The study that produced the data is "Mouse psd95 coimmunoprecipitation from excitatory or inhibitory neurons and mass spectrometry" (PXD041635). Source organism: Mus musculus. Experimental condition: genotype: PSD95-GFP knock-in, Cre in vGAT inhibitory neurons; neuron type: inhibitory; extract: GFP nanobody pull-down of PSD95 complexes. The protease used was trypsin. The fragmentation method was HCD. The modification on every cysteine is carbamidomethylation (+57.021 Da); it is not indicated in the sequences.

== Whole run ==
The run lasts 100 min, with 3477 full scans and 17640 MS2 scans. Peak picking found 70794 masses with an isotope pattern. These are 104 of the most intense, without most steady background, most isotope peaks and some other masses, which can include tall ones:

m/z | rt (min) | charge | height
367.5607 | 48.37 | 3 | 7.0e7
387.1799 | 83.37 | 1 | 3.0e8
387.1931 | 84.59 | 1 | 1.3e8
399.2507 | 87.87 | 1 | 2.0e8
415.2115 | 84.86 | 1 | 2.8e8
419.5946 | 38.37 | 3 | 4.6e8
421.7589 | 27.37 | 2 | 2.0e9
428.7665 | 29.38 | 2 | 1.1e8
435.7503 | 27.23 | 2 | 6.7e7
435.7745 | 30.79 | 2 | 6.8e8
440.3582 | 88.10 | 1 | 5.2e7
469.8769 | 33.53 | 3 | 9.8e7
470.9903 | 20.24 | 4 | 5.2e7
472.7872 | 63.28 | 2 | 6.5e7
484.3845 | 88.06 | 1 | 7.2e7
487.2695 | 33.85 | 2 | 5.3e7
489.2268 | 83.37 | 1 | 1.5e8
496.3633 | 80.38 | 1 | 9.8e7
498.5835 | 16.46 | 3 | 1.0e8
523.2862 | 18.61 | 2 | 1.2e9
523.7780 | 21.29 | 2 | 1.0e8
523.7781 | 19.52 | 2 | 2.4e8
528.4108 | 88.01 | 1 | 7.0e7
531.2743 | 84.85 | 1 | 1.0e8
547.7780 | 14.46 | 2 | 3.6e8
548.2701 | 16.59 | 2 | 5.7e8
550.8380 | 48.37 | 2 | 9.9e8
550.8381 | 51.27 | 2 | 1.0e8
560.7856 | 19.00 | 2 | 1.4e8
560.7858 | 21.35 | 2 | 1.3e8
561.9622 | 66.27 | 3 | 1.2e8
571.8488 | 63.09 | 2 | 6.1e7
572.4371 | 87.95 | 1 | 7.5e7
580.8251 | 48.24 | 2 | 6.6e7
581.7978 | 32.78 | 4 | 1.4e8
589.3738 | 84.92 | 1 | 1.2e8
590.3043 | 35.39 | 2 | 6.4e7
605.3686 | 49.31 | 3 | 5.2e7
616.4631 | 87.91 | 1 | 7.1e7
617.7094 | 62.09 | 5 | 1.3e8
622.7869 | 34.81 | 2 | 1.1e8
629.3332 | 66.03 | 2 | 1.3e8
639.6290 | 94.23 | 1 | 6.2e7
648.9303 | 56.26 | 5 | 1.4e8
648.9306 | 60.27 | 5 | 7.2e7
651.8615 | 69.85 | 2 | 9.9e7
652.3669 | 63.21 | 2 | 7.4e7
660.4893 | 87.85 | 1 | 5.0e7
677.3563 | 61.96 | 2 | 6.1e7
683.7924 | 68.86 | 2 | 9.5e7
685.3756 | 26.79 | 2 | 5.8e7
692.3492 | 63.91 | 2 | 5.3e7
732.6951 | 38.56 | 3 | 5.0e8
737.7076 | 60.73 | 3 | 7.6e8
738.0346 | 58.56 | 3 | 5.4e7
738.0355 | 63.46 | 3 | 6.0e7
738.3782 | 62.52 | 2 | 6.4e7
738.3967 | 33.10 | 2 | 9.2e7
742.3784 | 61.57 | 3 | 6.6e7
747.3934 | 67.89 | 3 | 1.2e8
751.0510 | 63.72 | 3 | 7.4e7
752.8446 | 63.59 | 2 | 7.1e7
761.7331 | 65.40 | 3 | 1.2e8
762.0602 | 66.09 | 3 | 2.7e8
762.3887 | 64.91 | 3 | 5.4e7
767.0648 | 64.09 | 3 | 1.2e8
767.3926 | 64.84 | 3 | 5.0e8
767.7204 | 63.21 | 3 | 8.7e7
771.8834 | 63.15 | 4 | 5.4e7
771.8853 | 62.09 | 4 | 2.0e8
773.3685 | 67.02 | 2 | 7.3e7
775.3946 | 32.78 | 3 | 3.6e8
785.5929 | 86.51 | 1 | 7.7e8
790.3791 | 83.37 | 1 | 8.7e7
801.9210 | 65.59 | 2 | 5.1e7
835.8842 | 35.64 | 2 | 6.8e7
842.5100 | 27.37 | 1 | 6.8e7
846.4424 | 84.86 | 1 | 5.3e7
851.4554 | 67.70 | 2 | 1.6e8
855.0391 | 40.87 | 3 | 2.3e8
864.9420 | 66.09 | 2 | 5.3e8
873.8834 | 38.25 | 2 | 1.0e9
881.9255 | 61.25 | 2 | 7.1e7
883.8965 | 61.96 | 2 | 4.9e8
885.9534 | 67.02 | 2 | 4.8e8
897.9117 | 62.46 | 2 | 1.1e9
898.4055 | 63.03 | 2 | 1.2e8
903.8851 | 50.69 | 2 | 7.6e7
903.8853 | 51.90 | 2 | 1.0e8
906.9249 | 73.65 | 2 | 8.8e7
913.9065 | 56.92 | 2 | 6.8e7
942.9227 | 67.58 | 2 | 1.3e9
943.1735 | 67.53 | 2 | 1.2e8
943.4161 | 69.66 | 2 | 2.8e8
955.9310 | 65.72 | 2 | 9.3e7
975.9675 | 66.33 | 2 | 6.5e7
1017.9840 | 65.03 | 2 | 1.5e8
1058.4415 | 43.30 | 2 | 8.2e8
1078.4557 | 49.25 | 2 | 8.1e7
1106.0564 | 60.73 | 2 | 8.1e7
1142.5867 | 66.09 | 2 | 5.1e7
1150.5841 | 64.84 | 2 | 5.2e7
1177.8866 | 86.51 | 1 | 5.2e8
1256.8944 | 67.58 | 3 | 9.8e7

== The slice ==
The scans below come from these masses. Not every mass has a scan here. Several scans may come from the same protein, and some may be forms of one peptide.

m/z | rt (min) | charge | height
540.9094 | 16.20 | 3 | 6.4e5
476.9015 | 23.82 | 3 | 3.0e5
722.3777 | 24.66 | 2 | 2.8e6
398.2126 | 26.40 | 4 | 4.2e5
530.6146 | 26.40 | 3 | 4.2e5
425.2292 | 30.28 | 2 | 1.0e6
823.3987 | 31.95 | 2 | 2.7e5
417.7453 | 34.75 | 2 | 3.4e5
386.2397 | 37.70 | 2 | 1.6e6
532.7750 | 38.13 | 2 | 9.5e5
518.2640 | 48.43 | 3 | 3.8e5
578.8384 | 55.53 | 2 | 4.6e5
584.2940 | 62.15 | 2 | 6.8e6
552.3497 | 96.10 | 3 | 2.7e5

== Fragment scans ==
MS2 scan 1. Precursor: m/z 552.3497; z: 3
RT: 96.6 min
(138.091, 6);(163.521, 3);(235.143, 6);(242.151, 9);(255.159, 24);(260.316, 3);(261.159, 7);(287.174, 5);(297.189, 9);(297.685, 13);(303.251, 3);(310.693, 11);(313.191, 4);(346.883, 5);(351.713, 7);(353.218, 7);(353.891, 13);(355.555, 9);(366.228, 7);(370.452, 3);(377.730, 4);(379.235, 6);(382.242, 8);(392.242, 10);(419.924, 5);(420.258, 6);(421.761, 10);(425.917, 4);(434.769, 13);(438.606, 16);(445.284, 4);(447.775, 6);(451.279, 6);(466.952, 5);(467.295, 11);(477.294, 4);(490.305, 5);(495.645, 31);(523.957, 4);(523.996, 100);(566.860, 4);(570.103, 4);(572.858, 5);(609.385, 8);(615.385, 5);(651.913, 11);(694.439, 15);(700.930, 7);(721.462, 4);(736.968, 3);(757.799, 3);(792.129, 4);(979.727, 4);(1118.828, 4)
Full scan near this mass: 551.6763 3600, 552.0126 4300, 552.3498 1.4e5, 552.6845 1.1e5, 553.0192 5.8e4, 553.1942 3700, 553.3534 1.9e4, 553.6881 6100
Peak labels: none made
Peptide call: no reliable match

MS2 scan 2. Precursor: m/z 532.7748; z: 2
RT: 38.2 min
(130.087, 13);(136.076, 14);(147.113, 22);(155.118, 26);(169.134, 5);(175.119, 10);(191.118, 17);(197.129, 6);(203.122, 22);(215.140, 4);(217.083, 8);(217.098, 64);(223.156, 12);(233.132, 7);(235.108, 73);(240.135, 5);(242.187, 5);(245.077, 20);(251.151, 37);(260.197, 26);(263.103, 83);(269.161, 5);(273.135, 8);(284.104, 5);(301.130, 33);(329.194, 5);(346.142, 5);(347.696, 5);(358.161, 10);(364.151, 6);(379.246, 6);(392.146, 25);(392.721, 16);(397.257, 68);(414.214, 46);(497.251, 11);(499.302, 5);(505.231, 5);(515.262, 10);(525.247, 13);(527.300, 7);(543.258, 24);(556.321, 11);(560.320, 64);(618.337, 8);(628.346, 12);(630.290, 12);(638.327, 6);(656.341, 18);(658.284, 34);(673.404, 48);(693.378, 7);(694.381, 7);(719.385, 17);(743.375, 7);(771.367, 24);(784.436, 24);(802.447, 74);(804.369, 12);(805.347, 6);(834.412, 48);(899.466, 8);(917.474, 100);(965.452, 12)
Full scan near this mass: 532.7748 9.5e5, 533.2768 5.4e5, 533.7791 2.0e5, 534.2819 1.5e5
Peak labels: y1+ at 147.11 | y2+ at 260.20 | y3+ at 397.26 | y4+ at 560.32 | y5+ at 673.40 | y6+ at 802.45 | y7+ at 917.47 | b2+ at 263.10 | b3+ at 392.15 | b4+ at 505.23 | b6+ at 805.35 | y1-NH3+ at 130.09 | y2-H2O+ at 242.19 | y3-H2O+ at 379.25 | y6-H2O+ at 784.44 | y6-H2O++ at 392.72 | y7-H2O+ at 899.47 | a2+ at 235.11 | a3+ at 364.15 | int(DE-CO) at 217.08 | int(HL-CO) at 223.16 | int(DE) at 245.08 | int(HL) at 251.15 | int(YH-CO) at 273.14 | int(YH) at 301.13 | int(DEL) at 358.16 | int(LYH) at 414.21 | int(LYHL) at 527.30 | int(ELYH) at 543.26 | imm Y at 136.08
Peptide call: FDELYHLK, confident, 99%
Source protein: Disks large-associated protein 4 (Dlgap4, B1AZP2)

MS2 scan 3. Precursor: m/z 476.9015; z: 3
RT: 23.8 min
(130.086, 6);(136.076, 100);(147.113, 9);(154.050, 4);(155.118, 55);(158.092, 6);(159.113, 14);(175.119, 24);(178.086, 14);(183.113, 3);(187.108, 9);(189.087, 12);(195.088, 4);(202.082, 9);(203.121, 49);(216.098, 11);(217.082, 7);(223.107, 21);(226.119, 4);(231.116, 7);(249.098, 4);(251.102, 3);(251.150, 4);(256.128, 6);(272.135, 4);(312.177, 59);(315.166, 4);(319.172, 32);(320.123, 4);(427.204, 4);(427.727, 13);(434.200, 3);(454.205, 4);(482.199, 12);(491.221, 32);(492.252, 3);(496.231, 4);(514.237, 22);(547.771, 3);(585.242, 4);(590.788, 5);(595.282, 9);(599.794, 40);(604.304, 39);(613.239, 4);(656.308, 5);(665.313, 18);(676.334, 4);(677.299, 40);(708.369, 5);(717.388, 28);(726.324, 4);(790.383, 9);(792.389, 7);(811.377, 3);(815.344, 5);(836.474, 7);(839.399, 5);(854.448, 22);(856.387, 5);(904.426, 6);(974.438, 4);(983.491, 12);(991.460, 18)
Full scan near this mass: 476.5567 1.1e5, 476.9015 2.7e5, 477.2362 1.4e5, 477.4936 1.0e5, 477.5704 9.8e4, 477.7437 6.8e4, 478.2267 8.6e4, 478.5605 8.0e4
Peak labels: y1+ at 175.12 | y3+ at 319.17 | y4+ at 434.20 | y5+ at 491.22 | y6+ at 604.30 | y7+ at 717.39 | y8+ at 854.45 | y8++ at 427.73 | y9+ at 983.49 | y9++ at 492.25 | y11++ at 599.79 | y12++ at 665.31 | b2+ at 231.12 | y1-NH3+ at 158.09 | y11-H2O++ at 590.79 | y12-H2O++ at 656.31 | a2+ at 203.12 | int(SQEH) at 482.20
Peptide call: VMSQEHLLGDGSR, confident, 99%
Source protein: Protein shisa-7 (Shisa7, Q8C3Q5)

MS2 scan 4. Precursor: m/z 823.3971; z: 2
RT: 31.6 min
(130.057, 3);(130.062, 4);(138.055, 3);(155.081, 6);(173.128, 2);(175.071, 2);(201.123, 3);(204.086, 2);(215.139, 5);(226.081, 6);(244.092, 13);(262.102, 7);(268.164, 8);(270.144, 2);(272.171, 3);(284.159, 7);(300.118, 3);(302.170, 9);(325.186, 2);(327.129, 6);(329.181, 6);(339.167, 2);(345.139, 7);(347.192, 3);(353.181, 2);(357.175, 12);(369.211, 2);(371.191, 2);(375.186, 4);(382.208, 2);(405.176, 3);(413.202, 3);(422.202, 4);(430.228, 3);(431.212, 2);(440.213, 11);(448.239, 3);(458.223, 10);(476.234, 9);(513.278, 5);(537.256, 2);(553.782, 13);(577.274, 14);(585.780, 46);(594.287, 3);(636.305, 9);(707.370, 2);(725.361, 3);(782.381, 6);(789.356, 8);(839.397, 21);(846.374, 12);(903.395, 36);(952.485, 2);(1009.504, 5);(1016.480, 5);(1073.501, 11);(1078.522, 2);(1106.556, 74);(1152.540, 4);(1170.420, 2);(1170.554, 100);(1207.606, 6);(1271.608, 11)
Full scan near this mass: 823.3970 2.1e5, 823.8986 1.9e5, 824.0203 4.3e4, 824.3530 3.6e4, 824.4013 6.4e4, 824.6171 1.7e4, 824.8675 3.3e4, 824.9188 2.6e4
Peak labels: y2+ at 272.17 | y5+ at 577.27 | y7+ at 789.36 | y8+ at 846.37 | y9+ at 903.40 | y10+ at 1016.48 | y11+ at 1073.50 | y11++ at 537.26 | y12+ at 1170.55 | y12++ at 585.78 | y13+ at 1271.61 | y13++ at 636.31 | b2+ at 175.07 | b3+ at 262.10 | b4+ at 375.19 | b5+ at 476.23 | y5-CH4SO+ at 513.28 | y7-CH4SO+ at 725.36 | y8-CH4SO+ at 782.38 | y9-CH4SO+ at 839.40 | y10-CH4SO+ at 952.49 | y11-CH4SO+ at 1009.50 | y12-CH4SO+ at 1106.56 | y12-H2O+ at 1152.54 | y12-CH4SO++ at 553.78 | y13-CH4SO+ at 1207.61 | b3-H2O+ at 244.09 | b4-H2O+ at 357.18 | b5-H2O+ at 458.22 | a4+ at 347.19 | a5+ at 448.24 | int(PG) at 155.08 | int(SL-CO) at 173.13 | int(SL) at 201.12 | int(LT) at 215.14 | int(PGL) at 268.16 | int(SLT-H2O) at 284.16 | int(PDS) at 300.12 | int(SLT) at 302.17 | int(PGLG) at 325.19 | int(GGPD) at 327.13 | int(LTPG) at 369.21 | int(PGLGG) at 382.21
Peptide call: SSSLTPGLGGPDSM[+15.9949]APR, confident, 99%
Source protein: Protein shisa-7 (Shisa7, Q8C3Q5)

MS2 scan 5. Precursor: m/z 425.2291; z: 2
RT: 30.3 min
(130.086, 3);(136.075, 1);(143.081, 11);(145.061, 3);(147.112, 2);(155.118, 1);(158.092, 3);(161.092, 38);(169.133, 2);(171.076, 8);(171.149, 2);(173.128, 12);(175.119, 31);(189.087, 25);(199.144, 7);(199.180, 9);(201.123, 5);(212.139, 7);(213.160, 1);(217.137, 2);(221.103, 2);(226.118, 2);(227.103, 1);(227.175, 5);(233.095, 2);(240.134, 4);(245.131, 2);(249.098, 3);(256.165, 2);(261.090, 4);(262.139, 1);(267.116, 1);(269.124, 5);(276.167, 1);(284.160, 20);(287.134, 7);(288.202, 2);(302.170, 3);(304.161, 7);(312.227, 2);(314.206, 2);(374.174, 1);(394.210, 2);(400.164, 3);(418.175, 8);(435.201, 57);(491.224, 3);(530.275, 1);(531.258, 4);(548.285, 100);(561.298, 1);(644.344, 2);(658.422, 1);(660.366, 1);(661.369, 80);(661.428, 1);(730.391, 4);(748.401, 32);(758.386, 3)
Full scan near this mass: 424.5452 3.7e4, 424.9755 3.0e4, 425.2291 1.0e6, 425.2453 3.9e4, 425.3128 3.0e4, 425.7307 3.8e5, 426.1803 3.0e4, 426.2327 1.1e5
Peak labels: y1+ at 147.11 | y4+ at 548.29 | y5+ at 661.37 | y6+ at 748.40 | b2+ at 189.09 | b3+ at 302.17 | y1-NH3+ at 130.09 | y4-H2O+ at 530.28 | y4-NH3+ at 531.26 | y5-NH3+ at 644.34 | y6-H2O+ at 730.39 | b2-H2O+ at 171.08 | b3-H2O+ at 284.16 | a2+ at 161.09 | int(SI-CO) at 173.13 | int(SI) at 201.12
Peptide call: TSIQCLK, fairly confident, 95%
Source protein: Protein DOP1B (Dop1b, Q3UHQ6)

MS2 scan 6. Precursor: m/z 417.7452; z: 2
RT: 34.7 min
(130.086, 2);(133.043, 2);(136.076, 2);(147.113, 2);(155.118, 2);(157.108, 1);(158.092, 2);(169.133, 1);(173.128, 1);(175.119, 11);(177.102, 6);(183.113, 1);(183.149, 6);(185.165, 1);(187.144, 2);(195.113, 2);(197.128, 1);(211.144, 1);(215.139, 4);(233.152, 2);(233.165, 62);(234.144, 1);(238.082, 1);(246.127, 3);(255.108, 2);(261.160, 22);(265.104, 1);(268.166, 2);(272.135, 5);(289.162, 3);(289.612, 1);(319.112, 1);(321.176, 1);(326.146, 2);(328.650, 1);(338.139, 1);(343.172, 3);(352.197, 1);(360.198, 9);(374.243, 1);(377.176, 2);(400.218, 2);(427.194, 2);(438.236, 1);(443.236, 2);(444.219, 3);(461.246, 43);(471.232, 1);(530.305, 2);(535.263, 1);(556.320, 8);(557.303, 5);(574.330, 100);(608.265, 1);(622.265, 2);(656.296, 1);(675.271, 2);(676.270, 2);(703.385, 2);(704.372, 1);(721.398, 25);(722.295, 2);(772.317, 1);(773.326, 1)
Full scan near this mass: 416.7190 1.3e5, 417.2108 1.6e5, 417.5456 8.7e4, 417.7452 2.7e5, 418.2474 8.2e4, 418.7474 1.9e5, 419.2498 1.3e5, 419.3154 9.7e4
Peak labels: y1+ at 175.12 | y2+ at 289.16 | y3+ at 360.20 | y4+ at 461.25 | y5+ at 574.33 | y6+ at 721.40 | b2+ at 261.16 | b3+ at 374.24 | y1-H2O+ at 157.11 | y1-NH3+ at 158.09 | y2-NH3+ at 272.14 | y3-NH3+ at 343.17 | y4-H2O+ at 443.24 | y4-NH3+ at 444.22 | y5-H2O+ at 556.32 | y5-NH3+ at 557.30 | y6-H2O+ at 703.39 | y6-NH3+ at 704.37 | y6-H2O++ at 352.20 | a2+ at 233.17 | int(LT-CO) at 187.14 | int(LT-H2O) at 197.13 | int(LT) at 215.14 | int(LTAN) at 400.22
Peptide call: LFLTANR, confident, 99%
Source protein: F-box/LRR-repeat protein 4 (Fbxl4, Q8BH70)

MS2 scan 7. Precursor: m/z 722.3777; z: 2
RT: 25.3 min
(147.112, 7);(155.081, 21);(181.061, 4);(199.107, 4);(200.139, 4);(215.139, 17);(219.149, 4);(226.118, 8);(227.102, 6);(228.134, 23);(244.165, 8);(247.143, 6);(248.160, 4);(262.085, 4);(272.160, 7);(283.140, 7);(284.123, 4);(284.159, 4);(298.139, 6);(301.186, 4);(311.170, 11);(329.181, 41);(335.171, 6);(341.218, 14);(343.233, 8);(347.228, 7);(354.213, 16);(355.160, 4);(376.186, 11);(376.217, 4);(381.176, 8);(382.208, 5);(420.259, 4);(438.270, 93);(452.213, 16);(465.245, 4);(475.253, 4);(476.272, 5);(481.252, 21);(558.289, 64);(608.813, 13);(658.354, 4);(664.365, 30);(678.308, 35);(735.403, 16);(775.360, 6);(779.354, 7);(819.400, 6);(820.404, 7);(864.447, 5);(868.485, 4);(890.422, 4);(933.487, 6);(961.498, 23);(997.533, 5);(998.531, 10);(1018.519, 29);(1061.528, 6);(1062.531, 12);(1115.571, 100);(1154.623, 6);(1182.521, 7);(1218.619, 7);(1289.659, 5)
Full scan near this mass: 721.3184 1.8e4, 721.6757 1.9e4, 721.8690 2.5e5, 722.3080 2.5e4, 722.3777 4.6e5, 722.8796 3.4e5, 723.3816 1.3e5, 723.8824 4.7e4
Peak labels: y1+ at 147.11 | y2+ at 244.17 | y3+ at 341.22 | y4+ at 438.27 | y6+ at 664.37 | y7+ at 735.40 | y8+ at 864.45 | y9+ at 961.50 | y9++ at 481.25 | y10+ at 1018.52 | y11+ at 1115.57 | y11++ at 558.29 | y12++ at 608.81 | b3+ at 228.13 | b4+ at 329.18 | y4-H2O+ at 420.26 | b4-H2O+ at 311.17 | b6-H2O+ at 465.25 | a3+ at 200.14 | a4+ at 301.19 | int(PG) at 155.08 | int(TP) at 199.11 | int(IT) at 215.14 | int(PE) at 227.10 | int(GIT) at 272.16 | int(GPE) at 284.12 | int(PEA) at 298.14 | int(GPEA) at 355.16 | int(PGPE) at 381.18 | int(PGPEA) at 452.21
Peptide call: GGITPGPEAPEPPPK, confident, 99%
Source protein: Disks large-associated protein 4 (Dlgap4, B1AZP2)

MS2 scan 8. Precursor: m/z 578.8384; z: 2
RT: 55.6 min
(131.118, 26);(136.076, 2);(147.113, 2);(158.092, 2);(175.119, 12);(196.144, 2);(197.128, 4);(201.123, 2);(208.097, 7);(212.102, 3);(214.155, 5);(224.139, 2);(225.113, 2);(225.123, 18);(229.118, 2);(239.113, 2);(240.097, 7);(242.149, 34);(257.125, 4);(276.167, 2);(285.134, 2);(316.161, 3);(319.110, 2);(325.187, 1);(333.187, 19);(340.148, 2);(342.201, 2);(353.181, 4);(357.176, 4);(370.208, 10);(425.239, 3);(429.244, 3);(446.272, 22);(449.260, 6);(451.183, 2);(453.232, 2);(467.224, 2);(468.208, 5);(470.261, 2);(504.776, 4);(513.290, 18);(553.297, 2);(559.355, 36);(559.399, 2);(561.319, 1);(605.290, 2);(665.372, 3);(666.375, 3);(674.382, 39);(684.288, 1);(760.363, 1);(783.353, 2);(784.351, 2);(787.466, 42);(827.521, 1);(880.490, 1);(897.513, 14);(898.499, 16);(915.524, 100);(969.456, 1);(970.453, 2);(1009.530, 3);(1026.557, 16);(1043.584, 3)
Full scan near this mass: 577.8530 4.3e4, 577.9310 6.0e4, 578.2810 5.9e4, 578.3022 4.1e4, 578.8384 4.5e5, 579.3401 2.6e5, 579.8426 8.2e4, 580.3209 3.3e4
Peak labels: y1+ at 175.12 | y2+ at 276.17 | y3+ at 333.19 | y4+ at 446.27 | y5+ at 559.36 | y6+ at 674.38 | y7+ at 787.47 | y8+ at 915.52 | y9+ at 1043.58 | b2+ at 242.15 | b3+ at 370.21 | y1-NH3+ at 158.09 | y3-NH3+ at 316.16 | y4-NH3+ at 429.24 | y8-H2O+ at 897.51 | y8-NH3+ at 898.50 | y8-H2O++ at 449.26 | y9-NH3+ at 1026.56 | y9-H2O++ at 513.29 | b2-H2O+ at 224.14 | b2-NH3+ at 225.12 | b3-NH3+ at 353.18 | a2+ at 214.16 | int(LD-CO) at 201.12 | int(LD) at 229.12 | int(QQ) at 257.13 | int(LDI) at 342.20 | int(QLD) at 357.18 | int(QLDI) at 470.26
Peptide call: LQQLDILGTR, confident, 99%
Source protein: F-box/LRR-repeat protein 4 (Fbxl4, Q8BH70)

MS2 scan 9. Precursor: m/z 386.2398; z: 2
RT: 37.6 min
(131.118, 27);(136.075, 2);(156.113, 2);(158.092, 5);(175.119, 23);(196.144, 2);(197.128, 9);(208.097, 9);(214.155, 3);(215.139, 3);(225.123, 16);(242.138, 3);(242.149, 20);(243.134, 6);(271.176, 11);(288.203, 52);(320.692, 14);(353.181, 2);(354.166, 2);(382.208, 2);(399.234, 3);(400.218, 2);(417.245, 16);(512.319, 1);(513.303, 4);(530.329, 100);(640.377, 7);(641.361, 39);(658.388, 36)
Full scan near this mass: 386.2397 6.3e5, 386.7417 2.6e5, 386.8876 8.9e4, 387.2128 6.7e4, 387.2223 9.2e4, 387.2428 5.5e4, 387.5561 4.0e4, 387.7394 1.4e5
Peak labels: y1+ at 175.12 | y2+ at 288.20 | y3+ at 417.25 | y4+ at 530.33 | b3+ at 242.15 | y1-NH3+ at 158.09 | y2-NH3+ at 271.18 | y3-H2O+ at 399.23 | y3-NH3+ at 400.22 | y4-H2O+ at 512.32 | y4-NH3+ at 513.30 | a3+ at 214.16 | int(LE-CO) at 215.14 | int(LE-H2O) at 225.12 | int(LE) at 243.13
Peptide call: VAALELR, tentative, 55%; or ALGLELR, tentative, 40%
Source protein: protein-glutamine gamma-glutamyltransferase (Tgm7, A2ART8), if the peptide is right

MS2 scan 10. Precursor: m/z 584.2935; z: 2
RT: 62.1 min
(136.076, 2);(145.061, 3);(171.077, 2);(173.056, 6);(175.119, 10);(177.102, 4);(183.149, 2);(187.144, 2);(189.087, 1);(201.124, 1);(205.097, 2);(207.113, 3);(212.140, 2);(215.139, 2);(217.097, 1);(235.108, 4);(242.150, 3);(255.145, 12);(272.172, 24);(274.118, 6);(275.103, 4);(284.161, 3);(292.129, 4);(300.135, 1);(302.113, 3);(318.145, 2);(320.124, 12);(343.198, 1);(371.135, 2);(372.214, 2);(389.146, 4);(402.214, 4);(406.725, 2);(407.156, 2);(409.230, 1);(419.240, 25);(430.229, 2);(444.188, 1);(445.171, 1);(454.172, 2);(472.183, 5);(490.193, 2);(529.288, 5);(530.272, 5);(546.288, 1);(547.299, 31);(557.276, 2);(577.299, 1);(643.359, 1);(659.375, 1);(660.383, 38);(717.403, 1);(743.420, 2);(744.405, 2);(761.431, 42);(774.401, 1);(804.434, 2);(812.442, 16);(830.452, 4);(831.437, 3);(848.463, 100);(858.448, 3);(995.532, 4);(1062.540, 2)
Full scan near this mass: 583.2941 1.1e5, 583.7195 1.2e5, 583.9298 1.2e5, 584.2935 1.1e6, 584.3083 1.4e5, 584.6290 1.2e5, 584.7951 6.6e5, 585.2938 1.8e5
Peak labels: y1+ at 175.12 | y2+ at 272.17 | y3+ at 419.24 | y4+ at 547.30 | y5+ at 660.38 | y6+ at 761.43 | y7+ at 848.46 | y8+ at 995.53 | b2+ at 173.06 | b3+ at 320.12 | b4+ at 407.16 | y2-NH3+ at 255.15 | y3-NH3+ at 402.21 | y4-H2O+ at 529.29 | y4-NH3+ at 530.27 | y5-NH3+ at 643.36 | y6-H2O+ at 743.42 | y6-NH3+ at 744.41 | y6-H2O++ at 372.21 | y7-H2O+ at 830.45 | y7-NH3+ at 831.44 | b3-H2O+ at 302.11 | b4-H2O+ at 389.15 | b5-H2O+ at 490.19 | a2+ at 145.06 | a3+ at 292.13 | int(ST-H2O) at 171.08 | int(GF-CO) at 177.10 | int(TL-CO) at 187.14 | int(ST) at 189.09 | int(GF) at 205.10 | int(FS-CO) at 207.11 | int(TL) at 215.14 | int(FS-H2O) at 217.10 | int(FS) at 235.11 | int(LQ) at 242.15 | int(TLQ) at 343.20 | int(STLQ) at 430.23
Peptide call: DGFSTLQFPR, confident, 99%
Source protein: Disks large-associated protein 4 (Dlgap4, B1AZP2)

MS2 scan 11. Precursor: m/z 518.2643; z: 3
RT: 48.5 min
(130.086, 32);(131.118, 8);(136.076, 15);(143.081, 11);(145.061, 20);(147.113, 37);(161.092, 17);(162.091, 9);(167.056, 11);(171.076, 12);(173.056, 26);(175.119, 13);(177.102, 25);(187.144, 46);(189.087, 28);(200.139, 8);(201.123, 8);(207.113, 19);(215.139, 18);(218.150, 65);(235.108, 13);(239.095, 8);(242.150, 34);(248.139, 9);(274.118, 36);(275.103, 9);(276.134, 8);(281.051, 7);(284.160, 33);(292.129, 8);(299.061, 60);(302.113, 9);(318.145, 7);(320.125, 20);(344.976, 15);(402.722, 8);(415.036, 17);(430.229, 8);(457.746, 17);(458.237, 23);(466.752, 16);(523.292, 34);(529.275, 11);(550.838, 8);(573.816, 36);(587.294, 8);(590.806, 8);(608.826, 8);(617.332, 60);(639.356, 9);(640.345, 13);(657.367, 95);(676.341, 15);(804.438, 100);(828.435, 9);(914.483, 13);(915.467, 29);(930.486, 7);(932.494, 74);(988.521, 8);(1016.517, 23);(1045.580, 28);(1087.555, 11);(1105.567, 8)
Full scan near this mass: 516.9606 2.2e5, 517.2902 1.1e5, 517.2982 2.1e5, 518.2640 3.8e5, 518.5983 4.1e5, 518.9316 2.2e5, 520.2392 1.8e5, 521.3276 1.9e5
Relative to scan 10, this peptide measures about 385.20 Da heavier. The peaks in common include scan 10's b2+ and b3+. Shifted by that mass: scan 10's y2+ to 657.37 (y6+ here), y3+ to 804.44 (y7+ here), y4+ to 932.49 (y8+ here), y5+ to 1045.58 (y9+ here).
Peak labels: y1+ at 147.11 | y2+ at 218.15 | y6+ at 657.37 | y7+ at 804.44 | y7++ at 402.72 | y8+ at 932.49 | y8++ at 466.75 | y9+ at 1045.58 | y9++ at 523.29 | y10++ at 573.82 | y11++ at 617.33 | b2+ at 173.06 | b3+ at 320.13 | y1-NH3+ at 130.09 | y2-H2O+ at 200.14 | y2-NH3+ at 201.12 | y6-H2O+ at 639.36 | y6-NH3+ at 640.35 | y8-H2O+ at 914.48 | y8-NH3+ at 915.47 | y8-H2O++ at 457.75 | y8-NH3++ at 458.24 | b3-H2O+ at 302.11 | a2+ at 145.06 | a3+ at 292.13 | int(ST-CO) at 161.09 | int(ST-H2O) at 171.08 | int(TL-CO) at 187.14 | int(ST) at 189.09 | int(FS-CO) at 207.11 | int(TL) at 215.14 | int(FS) at 235.11 | int(LQ) at 242.15 | int(QF-CO) at 248.14 | int(QF) at 276.13 | int(STLQ) at 430.23
Peptide call: DGFSTLQFPRGEAK, confident, 99%
Source protein: Disks large-associated protein 4 (Dlgap4, B1AZP2)

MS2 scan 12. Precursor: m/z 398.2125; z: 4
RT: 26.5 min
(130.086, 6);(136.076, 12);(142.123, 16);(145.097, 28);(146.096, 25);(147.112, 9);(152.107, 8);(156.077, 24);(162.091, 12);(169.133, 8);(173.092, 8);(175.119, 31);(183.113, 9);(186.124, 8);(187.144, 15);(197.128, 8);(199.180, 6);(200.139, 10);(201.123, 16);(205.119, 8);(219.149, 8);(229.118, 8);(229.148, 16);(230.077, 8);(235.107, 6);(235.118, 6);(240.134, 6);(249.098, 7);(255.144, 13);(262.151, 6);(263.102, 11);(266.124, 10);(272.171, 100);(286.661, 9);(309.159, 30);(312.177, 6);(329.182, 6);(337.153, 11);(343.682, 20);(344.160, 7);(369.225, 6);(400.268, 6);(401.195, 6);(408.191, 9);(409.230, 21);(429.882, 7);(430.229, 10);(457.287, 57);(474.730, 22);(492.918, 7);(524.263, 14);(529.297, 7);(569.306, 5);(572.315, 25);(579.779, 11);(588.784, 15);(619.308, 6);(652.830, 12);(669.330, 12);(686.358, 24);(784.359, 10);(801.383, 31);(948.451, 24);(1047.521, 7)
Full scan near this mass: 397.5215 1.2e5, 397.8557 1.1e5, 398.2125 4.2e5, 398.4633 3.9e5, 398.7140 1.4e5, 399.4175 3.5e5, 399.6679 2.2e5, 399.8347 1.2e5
Peak labels: y1+ at 175.12 | y2+ at 272.17 | y3+ at 400.27 | y4+ at 457.29 | y4++ at 229.15 | y5+ at 572.32 | y5++ at 286.66 | y6+ at 686.36 | y6++ at 343.68 | y7+ at 801.38 | y7++ at 401.20 | y8+ at 948.45 | y8++ at 474.73 | y9+ at 1047.52 | y9++ at 524.26 | y10++ at 588.78 | y11++ at 652.83 | y13+++ at 492.92 | y2-NH3+ at 255.14 | y6-NH3+ at 669.33 | y7-NH3+ at 784.36 | y10-H2O++ at 579.78 | b2-H2O+ at 197.13 | a2+ at 187.14 | int(TA-CO) at 145.10 | int(TA) at 173.09 | int(GK) at 186.12 | int(AK) at 200.14 | int(EV-CO) at 201.12 | int(EV) at 229.12 | int(DN) at 230.08 | int(FD-CO) at 235.11 | int(FD) at 263.10 | int(AKE) at 329.18 | int(TAKE) at 430.23
Peptide call: LTAKEVFDNDGKPR, confident, 99%
Source protein: Protein phosphatase 3 catalytic subunit alpha (Ppp3ca, P63328)

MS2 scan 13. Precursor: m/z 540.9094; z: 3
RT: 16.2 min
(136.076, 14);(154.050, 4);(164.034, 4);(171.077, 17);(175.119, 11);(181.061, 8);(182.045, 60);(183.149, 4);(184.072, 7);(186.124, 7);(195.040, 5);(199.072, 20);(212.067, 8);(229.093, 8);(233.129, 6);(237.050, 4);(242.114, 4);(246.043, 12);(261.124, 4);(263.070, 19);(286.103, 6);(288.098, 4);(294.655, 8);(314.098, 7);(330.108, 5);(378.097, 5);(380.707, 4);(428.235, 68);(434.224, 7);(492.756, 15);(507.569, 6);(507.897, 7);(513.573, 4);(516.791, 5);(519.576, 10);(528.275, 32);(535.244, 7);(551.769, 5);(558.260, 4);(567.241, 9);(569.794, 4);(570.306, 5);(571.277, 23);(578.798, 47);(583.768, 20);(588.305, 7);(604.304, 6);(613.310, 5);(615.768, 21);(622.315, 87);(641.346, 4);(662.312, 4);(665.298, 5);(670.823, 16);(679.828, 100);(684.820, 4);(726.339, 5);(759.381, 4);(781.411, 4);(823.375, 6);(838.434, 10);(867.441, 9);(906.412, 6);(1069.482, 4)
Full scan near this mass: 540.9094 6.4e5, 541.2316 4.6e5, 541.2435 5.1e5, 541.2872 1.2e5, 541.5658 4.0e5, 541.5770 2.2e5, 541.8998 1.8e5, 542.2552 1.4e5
Peak labels: y1+ at 175.12 | y4+ at 588.31 | y4++ at 294.66 | y7++ at 428.24 | y8++ at 492.76 | y9++ at 528.28 | y10++ at 578.80 | y11++ at 622.32 | y12++ at 679.83 | b2+ at 263.07 | b3+ at 378.10 | y4-NH3+ at 571.28 | y6-NH3+ at 781.41 | y7-NH3+ at 838.43 | y10-H2O++ at 569.79 | y11-H2O++ at 613.31 | y12-H2O++ at 670.82 | b2-CH4SO+ at 199.07 | b3-CH4SO+ at 314.10 | parent-CH4SO+++ at 519.58
Peptide call: DM[+15.9949]DSTAEGPIPCRR, confident, 99%
Source protein: Disks large-associated protein 4 (Dlgap4, B1AZP2)

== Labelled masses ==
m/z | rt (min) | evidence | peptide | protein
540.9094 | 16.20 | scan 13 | DM[+15.9949]DSTAEGPIPCRR | Dlgap4
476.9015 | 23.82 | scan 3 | VMSQEHLLGDGSR | Shisa7
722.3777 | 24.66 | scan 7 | GGITPGPEAPEPPPK | Dlgap4
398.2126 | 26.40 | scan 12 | LTAKEVFDNDGKPR | Ppp3ca
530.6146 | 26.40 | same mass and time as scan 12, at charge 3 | LTAKEVFDNDGKPR | Ppp3ca
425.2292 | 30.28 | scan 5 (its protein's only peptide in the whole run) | TSIQCLK | Dop1b (rests on one peptide)
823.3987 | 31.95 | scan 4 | SSSLTPGLGGPDSM[+15.9949]APR | Shisa7
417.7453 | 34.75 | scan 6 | LFLTANR | Fbxl4
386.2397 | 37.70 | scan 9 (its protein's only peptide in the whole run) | VAALELR (uncertain) | Tgm7, if the peptide is right (rests on one peptide)
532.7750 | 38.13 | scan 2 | FDELYHLK | Dlgap4
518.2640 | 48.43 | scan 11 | DGFSTLQFPRGEAK | Dlgap4
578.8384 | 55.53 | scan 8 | LQQLDILGTR | Fbxl4
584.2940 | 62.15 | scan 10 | DGFSTLQFPR | Dlgap4
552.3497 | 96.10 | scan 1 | unknown | -

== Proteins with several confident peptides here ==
- Scans 2, 7, 10, 11 and 13: 5 peptides of Disks large-associated protein 4 (Dlgap4, B1AZP2). These scans cover residues 117-130, 349-362, 624-638 and 899-906 of its 992 residues.
- Scans 3 and 4: 2 peptides of Protein shisa-7 (Shisa7, Q8C3Q5). These scans cover residues 248-264 and 403-415 of its 558 residues.
- Scans 6 and 8: 2 peptides of F-box/LRR-repeat protein 4 (Fbxl4, Q8BH70). These scans cover residues 538-544 and 561-570 of its 621 residues.